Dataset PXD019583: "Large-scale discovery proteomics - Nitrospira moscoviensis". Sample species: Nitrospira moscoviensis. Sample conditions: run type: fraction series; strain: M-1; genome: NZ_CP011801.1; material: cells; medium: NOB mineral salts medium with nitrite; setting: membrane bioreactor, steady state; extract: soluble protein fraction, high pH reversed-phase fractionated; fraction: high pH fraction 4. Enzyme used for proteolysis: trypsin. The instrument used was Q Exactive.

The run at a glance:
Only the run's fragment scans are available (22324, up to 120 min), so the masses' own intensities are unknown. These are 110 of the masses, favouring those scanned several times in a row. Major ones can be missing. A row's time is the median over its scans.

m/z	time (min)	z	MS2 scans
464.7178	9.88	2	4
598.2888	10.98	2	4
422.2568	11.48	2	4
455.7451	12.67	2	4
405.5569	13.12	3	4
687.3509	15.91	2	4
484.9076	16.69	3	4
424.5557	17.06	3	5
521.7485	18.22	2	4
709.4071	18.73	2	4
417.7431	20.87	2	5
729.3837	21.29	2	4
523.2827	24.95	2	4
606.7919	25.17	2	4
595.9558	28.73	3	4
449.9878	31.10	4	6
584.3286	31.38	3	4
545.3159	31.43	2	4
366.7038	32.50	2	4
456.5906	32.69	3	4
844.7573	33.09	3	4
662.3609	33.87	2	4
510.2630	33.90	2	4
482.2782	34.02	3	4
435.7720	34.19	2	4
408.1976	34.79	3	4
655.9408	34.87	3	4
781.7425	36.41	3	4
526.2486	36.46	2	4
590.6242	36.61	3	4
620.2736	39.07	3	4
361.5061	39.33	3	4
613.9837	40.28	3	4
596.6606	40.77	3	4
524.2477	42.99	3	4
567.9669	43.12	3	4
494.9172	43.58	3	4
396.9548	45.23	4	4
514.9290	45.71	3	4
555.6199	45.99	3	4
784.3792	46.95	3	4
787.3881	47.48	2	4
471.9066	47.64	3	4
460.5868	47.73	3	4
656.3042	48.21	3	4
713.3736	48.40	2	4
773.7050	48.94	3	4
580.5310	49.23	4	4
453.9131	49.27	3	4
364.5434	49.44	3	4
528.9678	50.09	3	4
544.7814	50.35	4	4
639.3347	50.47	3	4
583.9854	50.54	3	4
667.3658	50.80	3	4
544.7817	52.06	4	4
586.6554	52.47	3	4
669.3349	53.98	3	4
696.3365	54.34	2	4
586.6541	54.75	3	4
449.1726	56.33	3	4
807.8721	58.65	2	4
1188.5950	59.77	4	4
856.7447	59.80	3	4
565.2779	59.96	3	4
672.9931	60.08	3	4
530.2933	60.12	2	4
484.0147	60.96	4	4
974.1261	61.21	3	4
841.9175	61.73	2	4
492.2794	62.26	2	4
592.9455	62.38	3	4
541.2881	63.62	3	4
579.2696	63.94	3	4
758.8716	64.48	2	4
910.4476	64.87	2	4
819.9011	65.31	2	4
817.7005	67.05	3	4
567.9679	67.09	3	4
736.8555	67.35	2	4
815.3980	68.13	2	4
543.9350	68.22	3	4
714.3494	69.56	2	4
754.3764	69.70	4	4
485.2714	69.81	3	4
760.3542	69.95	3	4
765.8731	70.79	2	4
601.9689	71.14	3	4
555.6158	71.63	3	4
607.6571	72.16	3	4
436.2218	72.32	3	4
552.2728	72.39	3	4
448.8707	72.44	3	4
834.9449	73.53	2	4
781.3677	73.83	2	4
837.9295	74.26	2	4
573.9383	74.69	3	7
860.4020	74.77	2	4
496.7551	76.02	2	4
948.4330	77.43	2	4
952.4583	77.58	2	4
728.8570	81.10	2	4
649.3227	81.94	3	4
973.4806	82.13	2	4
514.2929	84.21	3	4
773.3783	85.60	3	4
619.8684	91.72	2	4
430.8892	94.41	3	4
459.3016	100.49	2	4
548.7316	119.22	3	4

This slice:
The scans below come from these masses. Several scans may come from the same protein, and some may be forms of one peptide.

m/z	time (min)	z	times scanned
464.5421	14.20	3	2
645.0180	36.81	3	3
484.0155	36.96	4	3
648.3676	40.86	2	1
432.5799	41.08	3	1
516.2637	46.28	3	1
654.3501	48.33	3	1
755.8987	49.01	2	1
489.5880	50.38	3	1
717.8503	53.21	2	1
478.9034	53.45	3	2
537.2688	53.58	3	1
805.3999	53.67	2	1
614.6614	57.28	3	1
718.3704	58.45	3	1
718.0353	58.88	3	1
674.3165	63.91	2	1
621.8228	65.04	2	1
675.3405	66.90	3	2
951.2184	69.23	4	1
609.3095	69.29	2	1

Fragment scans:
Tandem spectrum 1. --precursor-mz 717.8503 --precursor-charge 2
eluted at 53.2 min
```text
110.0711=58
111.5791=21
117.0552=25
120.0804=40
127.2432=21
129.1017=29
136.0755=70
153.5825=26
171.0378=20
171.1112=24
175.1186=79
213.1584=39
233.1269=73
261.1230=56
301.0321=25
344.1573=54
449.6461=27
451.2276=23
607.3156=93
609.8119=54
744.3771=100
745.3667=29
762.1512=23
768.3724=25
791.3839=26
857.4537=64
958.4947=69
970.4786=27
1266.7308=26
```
Hits:
- TDPYTLHGVFER (confidence 0.99)
Interpreted peaks:
110.0711,Imm-H
120.0804,Imm-F
136.0755,Imm-Y
175.1186,y1
233.1269,int. PY-CO
261.1230,int. PY
451.2276,y3
607.3156,y5
609.8119,y10 2+
744.3771,y6
857.4537,y7
958.4947,y8

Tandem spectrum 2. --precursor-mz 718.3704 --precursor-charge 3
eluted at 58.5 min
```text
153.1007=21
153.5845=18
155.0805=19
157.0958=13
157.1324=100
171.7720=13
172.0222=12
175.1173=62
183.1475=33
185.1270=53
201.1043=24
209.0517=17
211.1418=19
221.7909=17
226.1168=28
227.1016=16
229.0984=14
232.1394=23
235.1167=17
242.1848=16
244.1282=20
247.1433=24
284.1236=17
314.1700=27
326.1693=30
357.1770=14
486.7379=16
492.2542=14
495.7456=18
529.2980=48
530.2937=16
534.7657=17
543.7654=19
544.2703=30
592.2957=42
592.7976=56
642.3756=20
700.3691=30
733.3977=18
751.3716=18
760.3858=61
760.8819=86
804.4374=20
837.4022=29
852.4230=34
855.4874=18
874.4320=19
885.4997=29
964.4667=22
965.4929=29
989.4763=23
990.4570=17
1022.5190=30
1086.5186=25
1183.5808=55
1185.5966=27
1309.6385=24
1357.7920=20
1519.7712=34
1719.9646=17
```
Hits:
- KLYPMPLDATGKDEVYVGR as its M+1 isotope (confidence 0.99)
Interpreted peaks:
175.1173,y1
232.1394,y2
242.1848,b2
326.1693,int. PLD
751.3716,y14-H2O 2+
760.3858,y14 2+
760.8819,y14 2+ isotope
837.4022,y7
874.4320,y16 2+
965.4929,y8
1022.5190,y9
1309.6385,y12
1519.7712,y14

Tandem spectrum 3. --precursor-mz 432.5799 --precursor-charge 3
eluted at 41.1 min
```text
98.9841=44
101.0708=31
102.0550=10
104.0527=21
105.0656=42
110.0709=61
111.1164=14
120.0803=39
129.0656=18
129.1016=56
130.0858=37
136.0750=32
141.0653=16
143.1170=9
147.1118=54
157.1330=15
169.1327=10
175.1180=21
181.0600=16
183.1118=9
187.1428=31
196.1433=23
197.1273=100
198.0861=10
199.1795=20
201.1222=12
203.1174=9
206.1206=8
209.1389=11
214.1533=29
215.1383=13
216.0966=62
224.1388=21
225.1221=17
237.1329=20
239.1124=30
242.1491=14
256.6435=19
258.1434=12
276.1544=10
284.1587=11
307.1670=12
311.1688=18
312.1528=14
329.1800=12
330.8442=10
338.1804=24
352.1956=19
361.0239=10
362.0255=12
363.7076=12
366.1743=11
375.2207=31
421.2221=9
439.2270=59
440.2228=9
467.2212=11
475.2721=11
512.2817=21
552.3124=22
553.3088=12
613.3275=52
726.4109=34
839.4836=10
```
Hits:
- QLSQILTHVEK (confidence 0.99)
Interpreted peaks:
101.0708,a1
102.0550,Imm-E
110.0709,Imm-H
129.1016,y1-H2O
130.0858,y1-NH3
147.1118,y1
183.1118,int. LS-H2O
187.1428,int. LT-CO
197.1273,int. LT-H2O
198.0861,int. SQ-H2O
201.1222,int. LS
209.1389,int. HV-CO
214.1533,a2
215.1383,int. LT
216.0966,int. SQ
224.1388,b2-H2O
225.1221,b2-NH3
237.1329,int. HV
239.1124,int. TH
242.1491,b2
256.6435,y4 2+
258.1434,y2-H2O
276.1544,y2
307.1670,y5 2+
311.1688,b3-H2O
312.1528,b3-NH3
329.1800,b3
338.1804,int. THV
352.1956,int. LTH
363.7076,y6 2+
366.1743,int. HVE
375.2207,y3
439.2270,b4-H2O
467.2212,int. THVE
475.2721,y8-H2O 2+
512.2817,y4
552.3124,b5-H2O
613.3275,y5
726.4109,y6
839.4836,y7

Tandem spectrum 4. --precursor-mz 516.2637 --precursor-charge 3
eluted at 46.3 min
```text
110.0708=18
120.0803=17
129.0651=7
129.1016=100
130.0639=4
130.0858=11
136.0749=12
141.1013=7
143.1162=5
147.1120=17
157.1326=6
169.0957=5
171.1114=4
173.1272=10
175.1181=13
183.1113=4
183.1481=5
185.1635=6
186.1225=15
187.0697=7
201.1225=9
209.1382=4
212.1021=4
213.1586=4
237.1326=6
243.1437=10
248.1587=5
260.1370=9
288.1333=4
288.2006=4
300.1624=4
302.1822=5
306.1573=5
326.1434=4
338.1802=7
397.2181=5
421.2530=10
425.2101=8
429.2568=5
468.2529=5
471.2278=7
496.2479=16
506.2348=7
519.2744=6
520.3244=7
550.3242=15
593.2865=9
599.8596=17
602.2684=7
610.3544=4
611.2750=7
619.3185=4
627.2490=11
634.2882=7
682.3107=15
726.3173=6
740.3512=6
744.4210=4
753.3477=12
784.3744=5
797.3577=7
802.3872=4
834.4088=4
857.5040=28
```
Hits:
- HVLAVTQAVC[+57.0215]EYR as its M+1 isotope (confidence 0.95)
Interpreted peaks:
110.0708,Imm-H
136.0749,Imm-Y
175.1181,y1
209.1382,a2
237.1326,b2
302.1822,b6-H2O 2+
338.1802,y2
421.2530,b4
520.3244,b5
627.2490,y4
726.3173,y5
797.3577,y6

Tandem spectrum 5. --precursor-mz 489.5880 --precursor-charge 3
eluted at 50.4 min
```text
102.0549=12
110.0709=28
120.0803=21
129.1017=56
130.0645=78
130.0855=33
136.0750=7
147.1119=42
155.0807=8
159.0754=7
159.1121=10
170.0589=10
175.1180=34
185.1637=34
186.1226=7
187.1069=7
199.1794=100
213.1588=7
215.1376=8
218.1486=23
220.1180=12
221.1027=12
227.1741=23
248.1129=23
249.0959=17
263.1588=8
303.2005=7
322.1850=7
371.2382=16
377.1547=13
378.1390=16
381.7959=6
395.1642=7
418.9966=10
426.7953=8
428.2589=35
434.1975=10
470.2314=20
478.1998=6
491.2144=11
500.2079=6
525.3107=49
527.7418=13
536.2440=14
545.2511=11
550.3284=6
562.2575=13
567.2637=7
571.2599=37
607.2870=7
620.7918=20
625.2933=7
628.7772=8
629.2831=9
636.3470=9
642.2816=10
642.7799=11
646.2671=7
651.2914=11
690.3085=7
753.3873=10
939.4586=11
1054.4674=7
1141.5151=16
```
Hits:
- LLVSDGEKEMFAK (confidence 0.99)
Interpreted peaks:
102.0549,Imm-E
120.0803,Imm-F
129.1017,y1-H2O
130.0855,y1-NH3
147.1119,y1
199.1794,a2
218.1486,y2
227.1741,b2
470.2314,y8 2+
527.7418,y9 2+
562.2575,y10-H2O 2+
571.2599,y10 2+
607.2870,y5-H2O
620.7918,y11 2+
625.2933,y5
753.3873,y6
939.4586,y8
1054.4674,y9
1141.5151,y10

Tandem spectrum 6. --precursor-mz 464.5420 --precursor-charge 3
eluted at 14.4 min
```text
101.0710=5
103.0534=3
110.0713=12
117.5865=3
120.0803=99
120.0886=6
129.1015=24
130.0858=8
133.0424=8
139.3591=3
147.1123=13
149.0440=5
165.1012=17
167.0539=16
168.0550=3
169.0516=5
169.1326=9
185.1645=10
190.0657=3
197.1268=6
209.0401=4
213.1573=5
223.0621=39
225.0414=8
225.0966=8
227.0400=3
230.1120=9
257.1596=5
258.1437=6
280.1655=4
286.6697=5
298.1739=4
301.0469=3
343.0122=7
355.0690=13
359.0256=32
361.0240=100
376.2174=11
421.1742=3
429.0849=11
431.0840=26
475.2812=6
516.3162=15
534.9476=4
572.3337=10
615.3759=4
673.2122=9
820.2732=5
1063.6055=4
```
Hits:
- FC[+57.0215]SHC[+57.0215]GAPVTQK (confidence 0.90)
Interpreted peaks:
101.0710,Imm-Q
110.0713,Imm-H
120.0803,Imm-F
129.1015,y1-H2O
130.0858,y1-NH3
133.0424,Imm-C(cam)
147.1123,y1
257.1596,y2-H2O
258.1437,y2-NH3
286.6697,y5 2+
298.1739,int. PVT
376.2174,y3
475.2812,y4
572.3337,y5
820.2732,b7

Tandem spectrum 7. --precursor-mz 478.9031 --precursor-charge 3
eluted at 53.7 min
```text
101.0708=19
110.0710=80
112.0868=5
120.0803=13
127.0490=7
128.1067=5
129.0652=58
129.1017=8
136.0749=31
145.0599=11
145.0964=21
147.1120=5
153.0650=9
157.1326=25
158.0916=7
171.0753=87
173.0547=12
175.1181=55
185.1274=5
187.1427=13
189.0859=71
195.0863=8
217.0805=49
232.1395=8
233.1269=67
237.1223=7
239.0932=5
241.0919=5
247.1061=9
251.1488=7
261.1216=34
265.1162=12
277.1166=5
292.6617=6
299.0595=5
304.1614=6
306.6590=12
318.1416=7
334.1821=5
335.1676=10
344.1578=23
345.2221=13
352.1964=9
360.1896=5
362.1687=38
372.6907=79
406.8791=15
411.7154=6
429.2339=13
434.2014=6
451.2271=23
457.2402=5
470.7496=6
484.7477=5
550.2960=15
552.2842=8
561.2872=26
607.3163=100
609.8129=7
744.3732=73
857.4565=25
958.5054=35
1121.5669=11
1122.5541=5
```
The same neutral mass as scan 1, at another charge and at about the same time. Recurring here: scan 1's y1, y3, y5, y6, y7, y8 and y10 2+.
Hits:
- TDPYTLHGVFER (confidence 0.99)
Interpreted peaks:
110.0710,Imm-H
112.0868,Imm-R-NH3
120.0803,Imm-F
136.0749,Imm-Y
158.0916,y1-NH3
175.1181,y1
189.0859,a2
195.0863,int. HG
217.0805,b2
233.1269,int. PY-CO
237.1223,int. YT-CO
247.1061,int. YT-H2O
251.1488,int. LH
261.1216,int. PY
265.1162,int. YT
277.1166,int. FE
304.1614,y2
344.1578,int. PYT-H2O
352.1964,int. TLH
362.1687,int. PYT
372.6907,y6 2+
406.8791,y10 3+
429.2339,y7 2+
434.2014,y3-NH3
451.2271,y3
470.7496,y8-H2O 2+
550.2960,y4
552.2842,y9-H2O 2+
561.2872,y9 2+
607.3163,y5
609.8129,y10 2+
744.3732,y6
857.4565,y7
958.5054,y8
1121.5669,y9

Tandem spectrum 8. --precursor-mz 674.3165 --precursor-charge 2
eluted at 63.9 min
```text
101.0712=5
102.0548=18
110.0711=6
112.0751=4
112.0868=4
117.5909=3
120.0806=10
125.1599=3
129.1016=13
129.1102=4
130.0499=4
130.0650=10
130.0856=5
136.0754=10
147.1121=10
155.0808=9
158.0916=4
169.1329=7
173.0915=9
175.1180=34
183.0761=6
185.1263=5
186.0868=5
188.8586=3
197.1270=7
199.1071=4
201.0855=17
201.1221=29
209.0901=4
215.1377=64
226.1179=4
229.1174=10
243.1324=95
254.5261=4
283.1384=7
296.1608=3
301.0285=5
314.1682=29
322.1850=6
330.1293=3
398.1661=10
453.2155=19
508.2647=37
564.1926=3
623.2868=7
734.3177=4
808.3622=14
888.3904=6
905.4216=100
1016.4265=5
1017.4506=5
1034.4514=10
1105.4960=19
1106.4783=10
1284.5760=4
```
Hits:
- LEAEPGQDWFR (confidence 0.99)
Interpreted peaks:
101.0712,Imm-Q
102.0548,Imm-E
112.0868,Imm-R-NH3
120.0806,Imm-F
155.0808,int. PG
158.0916,y1-NH3
173.0915,int. EA-CO
175.1180,y1
183.0761,int. EA-H2O
186.0868,int. GQ
201.0855,int. EA
215.1377,a2
243.1324,b2
283.1384,int. PGQ
296.1608,b3-H2O
314.1682,b3
322.1850,y2
330.1293,int. EAE
398.1661,int. PGQD
453.2155,y7 2+
508.2647,y3
623.2868,y4
734.3177,y5-NH3
808.3622,y6
888.3904,y7-NH3
905.4216,y7
1034.4514,y8
1105.4960,y9

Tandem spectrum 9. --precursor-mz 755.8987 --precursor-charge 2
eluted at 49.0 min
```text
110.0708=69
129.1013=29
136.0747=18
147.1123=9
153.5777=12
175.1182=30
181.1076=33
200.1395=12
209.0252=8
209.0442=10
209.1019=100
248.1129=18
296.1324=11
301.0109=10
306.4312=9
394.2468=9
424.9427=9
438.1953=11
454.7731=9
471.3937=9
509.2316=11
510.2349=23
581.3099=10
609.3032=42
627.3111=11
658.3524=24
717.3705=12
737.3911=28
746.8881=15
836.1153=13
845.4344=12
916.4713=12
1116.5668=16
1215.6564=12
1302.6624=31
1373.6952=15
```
Hits:
- HASVSLAQAASLAER (confidence 0.90)
Interpreted peaks:
110.0708,Imm-H
175.1182,y1
181.1076,a2
209.1019,b2
296.1324,b3
717.3705,y7
746.8881,parent-H2O 2+
845.4344,y8
916.4713,y9
1215.6564,y12
1302.6624,y13

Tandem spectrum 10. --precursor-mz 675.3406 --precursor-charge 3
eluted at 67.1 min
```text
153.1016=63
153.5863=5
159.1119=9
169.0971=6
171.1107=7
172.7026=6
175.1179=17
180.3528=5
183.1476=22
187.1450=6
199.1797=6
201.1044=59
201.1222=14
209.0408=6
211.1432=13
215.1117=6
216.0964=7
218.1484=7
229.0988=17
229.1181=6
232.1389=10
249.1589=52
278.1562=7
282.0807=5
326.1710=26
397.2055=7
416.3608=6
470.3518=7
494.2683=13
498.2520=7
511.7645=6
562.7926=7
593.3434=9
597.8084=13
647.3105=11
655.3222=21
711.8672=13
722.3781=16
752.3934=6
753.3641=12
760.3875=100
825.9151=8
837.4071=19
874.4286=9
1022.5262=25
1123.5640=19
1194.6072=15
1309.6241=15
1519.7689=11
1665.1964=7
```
Hits:
- LYPMPLDATGKDEVYVGR (confidence 0.99)
Interpreted peaks:
175.1179,y1
183.1476,int. PL-CO
201.1044,int. PM-CO
201.1222,int. LD-CO
211.1432,int. PL
215.1117,y2-NH3
229.0988,int. PM
229.1181,int. LD
232.1389,y2
249.1589,a2
326.1710,int. PLD
397.2055,int. PLDA
494.2683,y4
498.2520,int. PLDAT
511.7645,y9 2+
593.3434,y5
597.8084,y11 2+
655.3222,y12 2+
711.8672,y13 2+
722.3781,y6
760.3875,y14 2+
825.9151,y15 2+
837.4071,y7
874.4286,y16 2+
1022.5262,y9
1123.5640,y10
1194.6072,y11
1309.6241,y12
1519.7689,y14

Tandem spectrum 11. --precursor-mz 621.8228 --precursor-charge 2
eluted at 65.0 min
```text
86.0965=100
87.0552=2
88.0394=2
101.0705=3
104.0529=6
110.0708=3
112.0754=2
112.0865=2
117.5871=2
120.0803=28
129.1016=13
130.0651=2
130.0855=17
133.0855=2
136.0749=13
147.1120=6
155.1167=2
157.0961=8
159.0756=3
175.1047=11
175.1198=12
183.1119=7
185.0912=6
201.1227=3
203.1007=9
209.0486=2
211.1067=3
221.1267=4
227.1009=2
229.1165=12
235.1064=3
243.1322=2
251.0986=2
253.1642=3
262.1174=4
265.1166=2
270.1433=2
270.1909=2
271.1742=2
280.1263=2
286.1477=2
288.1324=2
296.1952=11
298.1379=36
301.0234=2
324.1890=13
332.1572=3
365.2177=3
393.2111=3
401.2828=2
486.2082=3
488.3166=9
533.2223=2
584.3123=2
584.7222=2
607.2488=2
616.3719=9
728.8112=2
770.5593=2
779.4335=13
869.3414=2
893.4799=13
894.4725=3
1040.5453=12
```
Hits:
- TTFNYQSLIR (confidence 0.99)
Interpreted peaks:
86.0965,Imm-L/I
87.0552,Imm-N
101.0705,Imm-Q
112.0865,Imm-R-NH3
120.0803,Imm-F
136.0749,Imm-Y
175.1047,a2
175.1198,y1
183.1119,int. SL-H2O
185.0912,b2-H2O
201.1227,int. SL
203.1007,b2
262.1174,int. FN
270.1909,y2-H2O
271.1742,y2-NH3
332.1572,b3-H2O
401.2828,y3
488.3166,y4
616.3719,y5
779.4335,y6
893.4799,y7
1040.5453,y8

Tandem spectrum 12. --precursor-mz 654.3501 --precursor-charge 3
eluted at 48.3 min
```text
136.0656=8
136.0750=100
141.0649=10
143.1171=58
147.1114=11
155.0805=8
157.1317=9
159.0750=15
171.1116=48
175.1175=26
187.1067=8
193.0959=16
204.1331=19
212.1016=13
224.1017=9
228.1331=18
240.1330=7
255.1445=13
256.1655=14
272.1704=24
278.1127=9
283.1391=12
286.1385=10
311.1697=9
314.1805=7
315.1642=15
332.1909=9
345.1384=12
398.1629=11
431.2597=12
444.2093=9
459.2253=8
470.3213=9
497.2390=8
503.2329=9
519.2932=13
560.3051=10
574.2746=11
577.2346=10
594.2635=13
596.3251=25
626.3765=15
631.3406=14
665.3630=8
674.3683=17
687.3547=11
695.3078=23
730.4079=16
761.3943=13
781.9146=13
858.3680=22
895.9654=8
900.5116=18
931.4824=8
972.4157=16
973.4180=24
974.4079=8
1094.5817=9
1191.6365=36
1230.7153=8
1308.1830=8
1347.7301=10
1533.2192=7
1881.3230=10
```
Hits:
- VAGTADVK[+27.9949]PGHGIVAEVQGK (confidence 0.90)
Interpreted peaks:
141.0649,int. GT-H2O
143.1171,a2
147.1114,y1
155.0805,int. PG
159.0750,int. GT
171.1116,b2
187.1067,y2-NH3
204.1331,y2
228.1331,b3
256.1655,int. VK[+27.9949]
286.1385,int. ADV
311.1697,b4-H2O
314.1805,y3-H2O
315.1642,y3-NH3
332.1909,y3
345.1384,int. GTAD
431.2597,y4
497.2390,b6-H2O
519.2932,y10 2+
560.3051,y5
596.3251,y12 2+
631.3406,y6
665.3630,y13-H2O 2+
674.3683,y13 2+
730.4079,y7
895.9654,y18 2+
900.5116,y9
931.4824,y19 2+
1094.5817,y11
1191.6365,y12
1347.7301,y13

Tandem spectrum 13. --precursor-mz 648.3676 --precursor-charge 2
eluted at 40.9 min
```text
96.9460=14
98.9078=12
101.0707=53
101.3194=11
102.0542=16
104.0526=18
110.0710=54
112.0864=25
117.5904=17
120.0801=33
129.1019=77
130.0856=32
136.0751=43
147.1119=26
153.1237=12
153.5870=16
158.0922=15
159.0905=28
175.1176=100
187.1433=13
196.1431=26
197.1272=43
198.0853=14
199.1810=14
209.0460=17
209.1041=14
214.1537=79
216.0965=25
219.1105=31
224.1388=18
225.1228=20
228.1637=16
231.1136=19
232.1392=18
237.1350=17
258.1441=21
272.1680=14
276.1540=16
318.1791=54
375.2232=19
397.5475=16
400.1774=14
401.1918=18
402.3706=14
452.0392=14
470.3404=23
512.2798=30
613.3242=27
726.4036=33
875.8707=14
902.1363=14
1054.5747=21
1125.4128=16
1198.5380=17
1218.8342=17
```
The same neutral mass as scan 3, in a different charge state and at about the same time. The peaks in common include that scan's y1, y2, y3, y4, y5 and y6.
Hits:
- QLSQILTHVEK (confidence 0.99)
Interpreted peaks:
101.0707,a1
102.0542,Imm-E
110.0710,Imm-H
129.1019,y1-H2O
130.0856,y1-NH3
147.1119,y1
214.1537,a2
224.1388,b2-H2O
225.1228,b2-NH3
258.1441,y2-H2O
276.1540,y2
375.2232,y3
512.2798,y4
613.3242,y5
726.4036,y6
1054.5747,y9

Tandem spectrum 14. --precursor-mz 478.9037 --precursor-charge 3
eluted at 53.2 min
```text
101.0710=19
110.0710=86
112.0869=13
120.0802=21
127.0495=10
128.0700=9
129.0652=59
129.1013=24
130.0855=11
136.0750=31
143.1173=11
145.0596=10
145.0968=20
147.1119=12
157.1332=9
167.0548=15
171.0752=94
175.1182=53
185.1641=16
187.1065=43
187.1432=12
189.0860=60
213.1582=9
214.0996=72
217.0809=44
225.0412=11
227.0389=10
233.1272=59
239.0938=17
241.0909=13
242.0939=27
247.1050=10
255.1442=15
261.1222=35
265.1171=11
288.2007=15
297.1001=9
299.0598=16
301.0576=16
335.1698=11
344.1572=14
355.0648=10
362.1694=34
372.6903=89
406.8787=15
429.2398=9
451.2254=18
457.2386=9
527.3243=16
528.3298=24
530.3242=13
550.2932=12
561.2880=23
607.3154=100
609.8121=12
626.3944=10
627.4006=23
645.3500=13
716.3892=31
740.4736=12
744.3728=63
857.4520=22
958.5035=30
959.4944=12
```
The same precursor as scan 7 and at about the same time. The peaks in common include scan 7's y5, y6, y6 2+, y7, y8, y9 2+, y10 2+ and y10 3+.
Hits:
- TDPYTLHGVFER (confidence 0.99)
Interpreted peaks:
110.0710,Imm-H
112.0869,Imm-R-NH3
120.0802,Imm-F
136.0750,Imm-Y
175.1182,y1
189.0860,a2
217.0809,b2
233.1272,int. PY-CO
247.1050,int. YT-H2O
261.1222,int. PY
265.1171,int. YT
344.1572,int. PYT-H2O
362.1694,int. PYT
372.6903,y6 2+
406.8787,y10 3+
451.2254,y3
550.2932,y4
561.2880,y9 2+
607.3154,y5
609.8121,y10 2+
744.3728,y6
857.4520,y7
958.5035,y8

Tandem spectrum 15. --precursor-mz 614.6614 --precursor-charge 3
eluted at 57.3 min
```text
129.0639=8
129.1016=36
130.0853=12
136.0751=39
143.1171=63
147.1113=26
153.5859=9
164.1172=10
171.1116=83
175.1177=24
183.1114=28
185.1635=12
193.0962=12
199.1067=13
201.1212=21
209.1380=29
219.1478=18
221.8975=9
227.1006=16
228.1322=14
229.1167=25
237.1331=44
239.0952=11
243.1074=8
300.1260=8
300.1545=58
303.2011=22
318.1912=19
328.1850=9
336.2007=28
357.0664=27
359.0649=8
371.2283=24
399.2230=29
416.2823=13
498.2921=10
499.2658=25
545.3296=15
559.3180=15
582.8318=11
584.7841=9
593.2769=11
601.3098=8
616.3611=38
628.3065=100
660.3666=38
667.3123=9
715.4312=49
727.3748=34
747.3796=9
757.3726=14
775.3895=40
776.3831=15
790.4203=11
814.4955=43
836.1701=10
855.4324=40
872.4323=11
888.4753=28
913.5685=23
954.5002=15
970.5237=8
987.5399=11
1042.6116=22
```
Hits:
- HVVYEVQVLDTGNQLK (confidence 0.99)
Interpreted peaks:
129.1016,y1-H2O
130.0853,y1-NH3
136.0751,Imm-Y
147.1113,y1
209.1380,a2
237.1331,b2
318.1912,b3-H2O
328.1850,int. VLD
336.2007,b3
371.2283,y3-NH3
499.2658,b4
559.3180,y5
628.3065,b5
660.3666,y6
727.3748,b6
757.3726,y7-H2O
775.3895,y7
855.4324,b7
888.4753,y8
954.5002,b8
970.5237,y9-NH3
987.5399,y9

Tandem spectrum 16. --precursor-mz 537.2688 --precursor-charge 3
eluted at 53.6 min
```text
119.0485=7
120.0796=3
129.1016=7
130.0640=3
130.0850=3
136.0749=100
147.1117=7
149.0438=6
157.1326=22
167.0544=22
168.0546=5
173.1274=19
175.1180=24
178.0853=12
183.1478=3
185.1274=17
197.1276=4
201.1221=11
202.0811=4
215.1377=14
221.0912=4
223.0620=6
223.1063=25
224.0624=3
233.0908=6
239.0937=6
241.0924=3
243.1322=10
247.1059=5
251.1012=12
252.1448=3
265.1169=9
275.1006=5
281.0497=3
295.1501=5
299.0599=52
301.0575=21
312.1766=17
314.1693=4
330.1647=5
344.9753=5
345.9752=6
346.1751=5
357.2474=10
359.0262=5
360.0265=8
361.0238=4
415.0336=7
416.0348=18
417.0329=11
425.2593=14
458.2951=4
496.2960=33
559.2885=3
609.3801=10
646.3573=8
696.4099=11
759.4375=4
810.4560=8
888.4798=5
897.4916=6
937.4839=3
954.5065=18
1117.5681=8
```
Hits:
- YSLEYGSNSLAIHR (confidence 0.99)
Interpreted peaks:
136.0749,Imm-Y
157.1326,int. LA-CO
173.1274,int. SL-CO
175.1180,y1
185.1274,int. LA
201.1221,int. SL
202.0811,int. SN
215.1377,int. LE-CO
221.0912,int. YG
223.1063,a2
233.0908,b2-H2O
243.1322,int. LE
251.1012,b2
295.1501,y2-NH3
312.1766,y2
330.1647,int. SLE
346.1751,b3-H2O
425.2593,y3
496.2960,y4
559.2885,y10 2+
609.3801,y5
696.4099,y6
810.4560,y7
897.4916,y8
937.4839,y9-NH3
954.5065,y9
1117.5681,y10

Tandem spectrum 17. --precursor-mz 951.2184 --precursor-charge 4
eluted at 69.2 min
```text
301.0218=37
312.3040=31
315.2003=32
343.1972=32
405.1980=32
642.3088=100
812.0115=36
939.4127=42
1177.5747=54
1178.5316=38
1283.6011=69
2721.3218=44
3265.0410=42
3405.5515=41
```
Hits:
- TAGLADGIVITPSHNPPEDGGIKYNPPEGGPADTDVTK as its M+1 isotope (confidence 0.60)
Interpreted peaks:
315.2003,a4
343.1972,b4
642.3088,y13 2+
1177.5747,y23 2+
1283.6011,y13

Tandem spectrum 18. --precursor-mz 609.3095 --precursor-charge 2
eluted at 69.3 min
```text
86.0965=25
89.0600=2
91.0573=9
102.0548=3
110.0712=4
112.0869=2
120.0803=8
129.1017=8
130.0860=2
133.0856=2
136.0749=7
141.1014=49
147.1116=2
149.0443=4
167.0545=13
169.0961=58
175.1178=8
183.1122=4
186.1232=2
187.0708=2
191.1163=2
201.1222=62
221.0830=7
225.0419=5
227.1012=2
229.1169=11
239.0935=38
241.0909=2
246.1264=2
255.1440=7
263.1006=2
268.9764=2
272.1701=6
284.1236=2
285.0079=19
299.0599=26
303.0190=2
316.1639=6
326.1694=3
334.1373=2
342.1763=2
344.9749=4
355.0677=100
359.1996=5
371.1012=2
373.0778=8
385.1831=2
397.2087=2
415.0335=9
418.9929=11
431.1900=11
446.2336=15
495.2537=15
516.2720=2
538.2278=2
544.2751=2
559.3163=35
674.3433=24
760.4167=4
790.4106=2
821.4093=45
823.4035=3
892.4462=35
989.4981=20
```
Hits:
- DLPAFDLSSPR (confidence 0.99)
Interpreted peaks:
86.0965,Imm-L/I
112.0869,Imm-R-NH3
120.0803,Imm-F
141.1014,int. PA-CO
169.0961,int. PA
175.1178,y1
201.1222,a2
229.1169,b2
255.1440,y2-NH3
263.1006,int. FD
272.1701,y2
316.1639,int. PAF
326.1694,b3
334.1373,int. AFD
342.1763,y3-NH3
359.1996,y3
397.2087,b4
431.1900,int. PAFD
446.2336,y4
495.2537,y9 2+
544.2751,b5
559.3163,y5
674.3433,y6
821.4093,y7
892.4462,y8
989.4981,y9

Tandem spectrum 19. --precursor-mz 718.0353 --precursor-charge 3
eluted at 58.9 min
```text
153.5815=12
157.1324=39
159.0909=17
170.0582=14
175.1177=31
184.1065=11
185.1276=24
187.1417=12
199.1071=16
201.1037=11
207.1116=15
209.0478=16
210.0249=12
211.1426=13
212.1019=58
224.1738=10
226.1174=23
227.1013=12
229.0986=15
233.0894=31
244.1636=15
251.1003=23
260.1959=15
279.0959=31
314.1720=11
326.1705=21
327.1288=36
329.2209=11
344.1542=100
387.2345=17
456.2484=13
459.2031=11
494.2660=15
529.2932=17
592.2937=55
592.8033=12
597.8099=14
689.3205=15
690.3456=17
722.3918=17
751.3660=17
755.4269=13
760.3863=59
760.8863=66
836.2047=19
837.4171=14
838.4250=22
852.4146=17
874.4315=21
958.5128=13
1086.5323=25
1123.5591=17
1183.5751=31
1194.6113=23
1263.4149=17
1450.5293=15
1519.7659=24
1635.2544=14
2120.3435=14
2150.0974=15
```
Relative to scan 10, this peptide measures about 128.08 Da heavier. Shared peaks include that scan's y6, y7, y10, y11, y11 2+, y14, y14 2+ and y16 2+.
Hits:
- KLYPMPLDATGKDEVYVGR (confidence 0.90)
Interpreted peaks:
175.1177,y1
224.1738,b2-H2O
326.1705,int. PLD
387.2345,b3-H2O
494.2660,y4
597.8099,y11 2+
722.3918,y6
760.3863,y14 2+
760.8863,y14 2+ isotope
837.4171,y7
874.4315,y16 2+
958.5128,b8
1123.5591,y10
1194.6113,y11
1519.7659,y14
Likely interfering peptide: AIIDKDVVIPPHTEIGYNR/3 at m/z 717.39, with b2 185.1276, y6 751.3660, b7 755.4269, y7 852.4146, y9 1086.5323, y10 1183.5751

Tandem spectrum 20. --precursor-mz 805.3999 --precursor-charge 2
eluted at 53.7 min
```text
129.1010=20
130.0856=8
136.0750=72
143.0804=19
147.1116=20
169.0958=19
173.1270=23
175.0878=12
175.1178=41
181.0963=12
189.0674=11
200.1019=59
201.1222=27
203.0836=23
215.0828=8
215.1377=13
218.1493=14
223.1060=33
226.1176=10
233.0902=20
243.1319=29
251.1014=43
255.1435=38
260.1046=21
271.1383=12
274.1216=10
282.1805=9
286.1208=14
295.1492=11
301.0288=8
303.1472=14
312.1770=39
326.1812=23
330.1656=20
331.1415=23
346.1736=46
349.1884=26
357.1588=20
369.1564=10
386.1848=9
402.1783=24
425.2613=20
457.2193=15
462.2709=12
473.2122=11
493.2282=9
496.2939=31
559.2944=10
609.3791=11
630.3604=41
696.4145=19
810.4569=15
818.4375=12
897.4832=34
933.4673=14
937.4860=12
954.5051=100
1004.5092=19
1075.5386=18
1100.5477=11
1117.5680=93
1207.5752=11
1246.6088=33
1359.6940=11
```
The same neutral mass as scan 16, at another charge and at about the same time. Shared peaks include scan 16's y4, y5, y6, y7, y8, y9, y10 and y10 2+.
Hits:
- YSLEYGSNSLAIHR (confidence 0.99)
Interpreted peaks:
136.0750,Imm-Y
173.1270,int. SL-CO
175.1178,y1
201.1222,int. SL
215.1377,int. LE-CO
223.1060,a2
233.0902,b2-H2O
243.1319,int. LE
251.1014,b2
295.1492,y2-NH3
312.1770,y2
330.1656,int. SLE
346.1736,b3-H2O
425.2613,y3
493.2282,b4
496.2939,y4
559.2944,y10 2+
609.3791,y5
696.4145,y6
810.4569,y7
897.4832,y8
937.4860,y9-NH3
954.5051,y9
1100.5477,y10-NH3
1117.5680,y10
1246.6088,y11
1359.6940,y12
Likely interfering peptide: AAGMAMAADTSPAIMAK/2 at m/z 804.38, with b2 143.0804, y1 147.1116, b3 200.1019, y2 218.1493, b4 331.1415, y3 349.1884, b5 402.1783, y4 462.2709, y6 630.3604, y8 818.4375, y9 933.4673, y10 1004.5092, y11 1075.5386

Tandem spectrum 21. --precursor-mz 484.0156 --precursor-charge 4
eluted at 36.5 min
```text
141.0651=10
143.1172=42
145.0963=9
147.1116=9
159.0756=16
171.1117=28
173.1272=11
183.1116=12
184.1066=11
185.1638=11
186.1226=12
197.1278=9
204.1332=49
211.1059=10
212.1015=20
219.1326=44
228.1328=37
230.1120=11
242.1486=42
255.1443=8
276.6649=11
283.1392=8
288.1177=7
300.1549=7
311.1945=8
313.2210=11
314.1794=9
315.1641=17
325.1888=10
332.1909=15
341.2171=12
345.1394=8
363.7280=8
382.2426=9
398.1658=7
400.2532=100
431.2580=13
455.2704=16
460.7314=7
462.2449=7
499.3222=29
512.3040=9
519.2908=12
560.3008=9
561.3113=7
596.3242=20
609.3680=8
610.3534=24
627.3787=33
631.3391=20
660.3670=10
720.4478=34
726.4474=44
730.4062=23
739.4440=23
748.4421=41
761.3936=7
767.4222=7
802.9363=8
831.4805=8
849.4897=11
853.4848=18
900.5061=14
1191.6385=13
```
Compared with scan 12, this peptide measures about 28.00 Da lighter. Shared peaks include that scan's y4, y5, y6, y7, y9, y10 2+, y12 and y12 2+. Moved by the same mass, divided by the ion's charge: scan 12's y13 2+ to 660.3670.
Hits:
- VAGTADVKPGHGIVAEVQGK (confidence 0.99)
Interpreted peaks:
143.1172,a2
147.1116,y1
171.1117,b2
186.1226,y2-H2O
204.1332,y2
212.1015,int. AGT-H2O
228.1328,b3
230.1120,int. AGT
288.1177,int. TAD
300.1549,int. VAE
314.1794,y3-H2O
315.1641,y3-NH3
332.1909,y3
341.2171,int. GIVA
345.1394,int. GTAD
382.2426,int. VKPG
431.2580,y4
462.2449,int. PGHGI
519.2908,y10 2+
560.3008,y5
561.3113,int. PGHGIV
596.3242,y12 2+
631.3391,y6
660.3670,y13 2+
730.4062,y7
767.4222,y15 2+
802.9363,y16 2+
900.5061,y9
1191.6385,y12

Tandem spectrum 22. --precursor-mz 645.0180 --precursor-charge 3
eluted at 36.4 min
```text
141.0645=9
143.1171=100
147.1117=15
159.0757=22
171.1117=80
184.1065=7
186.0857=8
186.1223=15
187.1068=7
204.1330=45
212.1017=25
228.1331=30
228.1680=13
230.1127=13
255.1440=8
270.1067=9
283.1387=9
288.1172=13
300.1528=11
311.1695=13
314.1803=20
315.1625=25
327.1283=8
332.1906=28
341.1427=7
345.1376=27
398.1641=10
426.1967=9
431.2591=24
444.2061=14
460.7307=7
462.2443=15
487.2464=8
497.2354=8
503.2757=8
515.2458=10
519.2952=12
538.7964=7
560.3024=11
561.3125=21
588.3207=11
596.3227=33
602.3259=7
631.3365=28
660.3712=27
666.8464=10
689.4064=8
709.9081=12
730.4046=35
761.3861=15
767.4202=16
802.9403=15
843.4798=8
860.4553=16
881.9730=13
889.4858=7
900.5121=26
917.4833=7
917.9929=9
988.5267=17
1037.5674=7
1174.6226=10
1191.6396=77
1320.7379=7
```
Same neutral mass as scan 21, in a different charge state and at about the same time. The peaks in common include scan 21's y7, y9, y10 2+, y12, y12 2+, y13 2+, y15 2+ and y16 2+.
Hits:
- VAGTADVKPGHGIVAEVQGK (confidence 0.99)
Interpreted peaks:
141.0645,int. GT-H2O
143.1171,a2
147.1117,y1
159.0757,int. GT
171.1117,b2
186.0857,int. QG
186.1223,y2-H2O
187.1068,y2-NH3
204.1330,y2
212.1017,int. AGT-H2O
228.1331,b3
228.1680,int. VK
230.1127,int. AGT
270.1067,int. TAD-H2O
288.1172,int. TAD
300.1528,int. VAE
311.1695,b4-H2O
314.1803,y3-H2O
315.1625,y3-NH3
332.1906,y3
345.1376,int. GTAD
431.2591,y4
462.2443,int. PGHGI
487.2464,a6
497.2354,b6-H2O
515.2458,b6
519.2952,y10 2+
538.7964,y11-H2O 2+
560.3024,y5
561.3125,int. PGHGIV
596.3227,y12 2+
602.3259,b13 2+
631.3365,y6
660.3712,y13 2+
709.9081,y14 2+
730.4046,y7
767.4202,y15 2+
802.9403,y16 2+
843.4798,y8
881.9730,y18 2+
900.5121,y9
917.4833,y19 2+
917.9929,y19 2+ isotope
1037.5674,y10
1174.6226,y12-NH3
1191.6396,y12

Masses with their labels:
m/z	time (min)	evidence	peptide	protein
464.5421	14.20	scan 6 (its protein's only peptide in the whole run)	FC[+57.0215]SHC[+57.0215]GAPVTQK	Putative Nudix hydrolase, MutT family (A0A0K2GCZ2) (rests on one peptide)
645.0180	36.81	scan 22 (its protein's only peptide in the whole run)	VAGTADVKPGHGIVAEVQGK	Dioxygenase, ferredoxin subunit (A0A0K2GC00) (rests on one peptide)
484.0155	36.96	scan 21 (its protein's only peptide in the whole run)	VAGTADVKPGHGIVAEVQGK	Dioxygenase, ferredoxin subunit (A0A0K2GC00) (rests on one peptide)
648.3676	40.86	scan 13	QLSQILTHVEK	gatC
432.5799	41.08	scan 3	QLSQILTHVEK	gatC
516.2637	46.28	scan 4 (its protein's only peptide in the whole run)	HVLAVTQAVC[+57.0215]EYR as its M+1 isotope	pgm (rests on one peptide)
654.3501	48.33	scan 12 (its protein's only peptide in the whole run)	VAGTADVK[+27.9949]PGHGIVAEVQGK	Dioxygenase, ferredoxin subunit (A0A0K2GC00) (rests on one peptide)
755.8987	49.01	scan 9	HASVSLAQAASLAER	PepSY domain-containing protein (A0A0K2GDF8)
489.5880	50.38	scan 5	LLVSDGEKEMFAK	gatC
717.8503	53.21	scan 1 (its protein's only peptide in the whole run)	TDPYTLHGVFER	YciI-like protein (A0A0K2G9H3) (rests on one peptide)
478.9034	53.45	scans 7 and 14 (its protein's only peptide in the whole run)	TDPYTLHGVFER	YciI-like protein (A0A0K2G9H3) (rests on one peptide)
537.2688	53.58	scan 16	YSLEYGSNSLAIHR	apt
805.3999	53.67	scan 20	YSLEYGSNSLAIHR	apt
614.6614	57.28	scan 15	HVVYEVQVLDTGNQLK	PepSY domain-containing protein (A0A0K2GDF8)
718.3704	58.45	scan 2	KLYPMPLDATGKDEVYVGR as its M+1 isotope	asd
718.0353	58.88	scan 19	KLYPMPLDATGKDEVYVGR	asd
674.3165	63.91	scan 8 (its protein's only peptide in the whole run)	LEAEPGQDWFR	HIRAN domain family (A0A0K2GAB7) (rests on one peptide)
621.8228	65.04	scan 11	TTFNYQSLIR	apt
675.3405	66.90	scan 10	LYPMPLDATGKDEVYVGR	asd
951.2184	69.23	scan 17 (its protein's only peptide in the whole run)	TAGLADGIVITPSHNPPEDGGIKYNPPEGGPADTDVTK as its M+1 isotope (uncertain)	pgm, if the peptide is right (rests on one peptide)
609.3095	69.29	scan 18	DLPAFDLSSPR	rfbD

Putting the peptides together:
- Scans 2, 10 and 19: 2 peptides of Aspartate-semialdehyde dehydrogenase (asd, A0A0K2G9M1). These scans cover residues 284-302 of its 341 residues.
- Scans 3, 5 and 13: 2 peptides of Aspartyl/glutamyl-tRNA(Asn/Gln) amidotransferase subunit C (gatC, A0A0K2GFV1). These scans cover residues 17-40 of its 95 residues.
- Scans 9 and 15: 2 peptides of PepSY domain-containing protein (NITMOv2_2572, A0A0K2GDF8). These scans cover residues 33-47 and 64-79 of its 92 residues.
- Scans 11, 16 and 20: 2 peptides of Adenine phosphoribosyltransferase (apt, A0A0K2G9E4). These scans cover residues 2-11 and 95-108 of its 174 residues.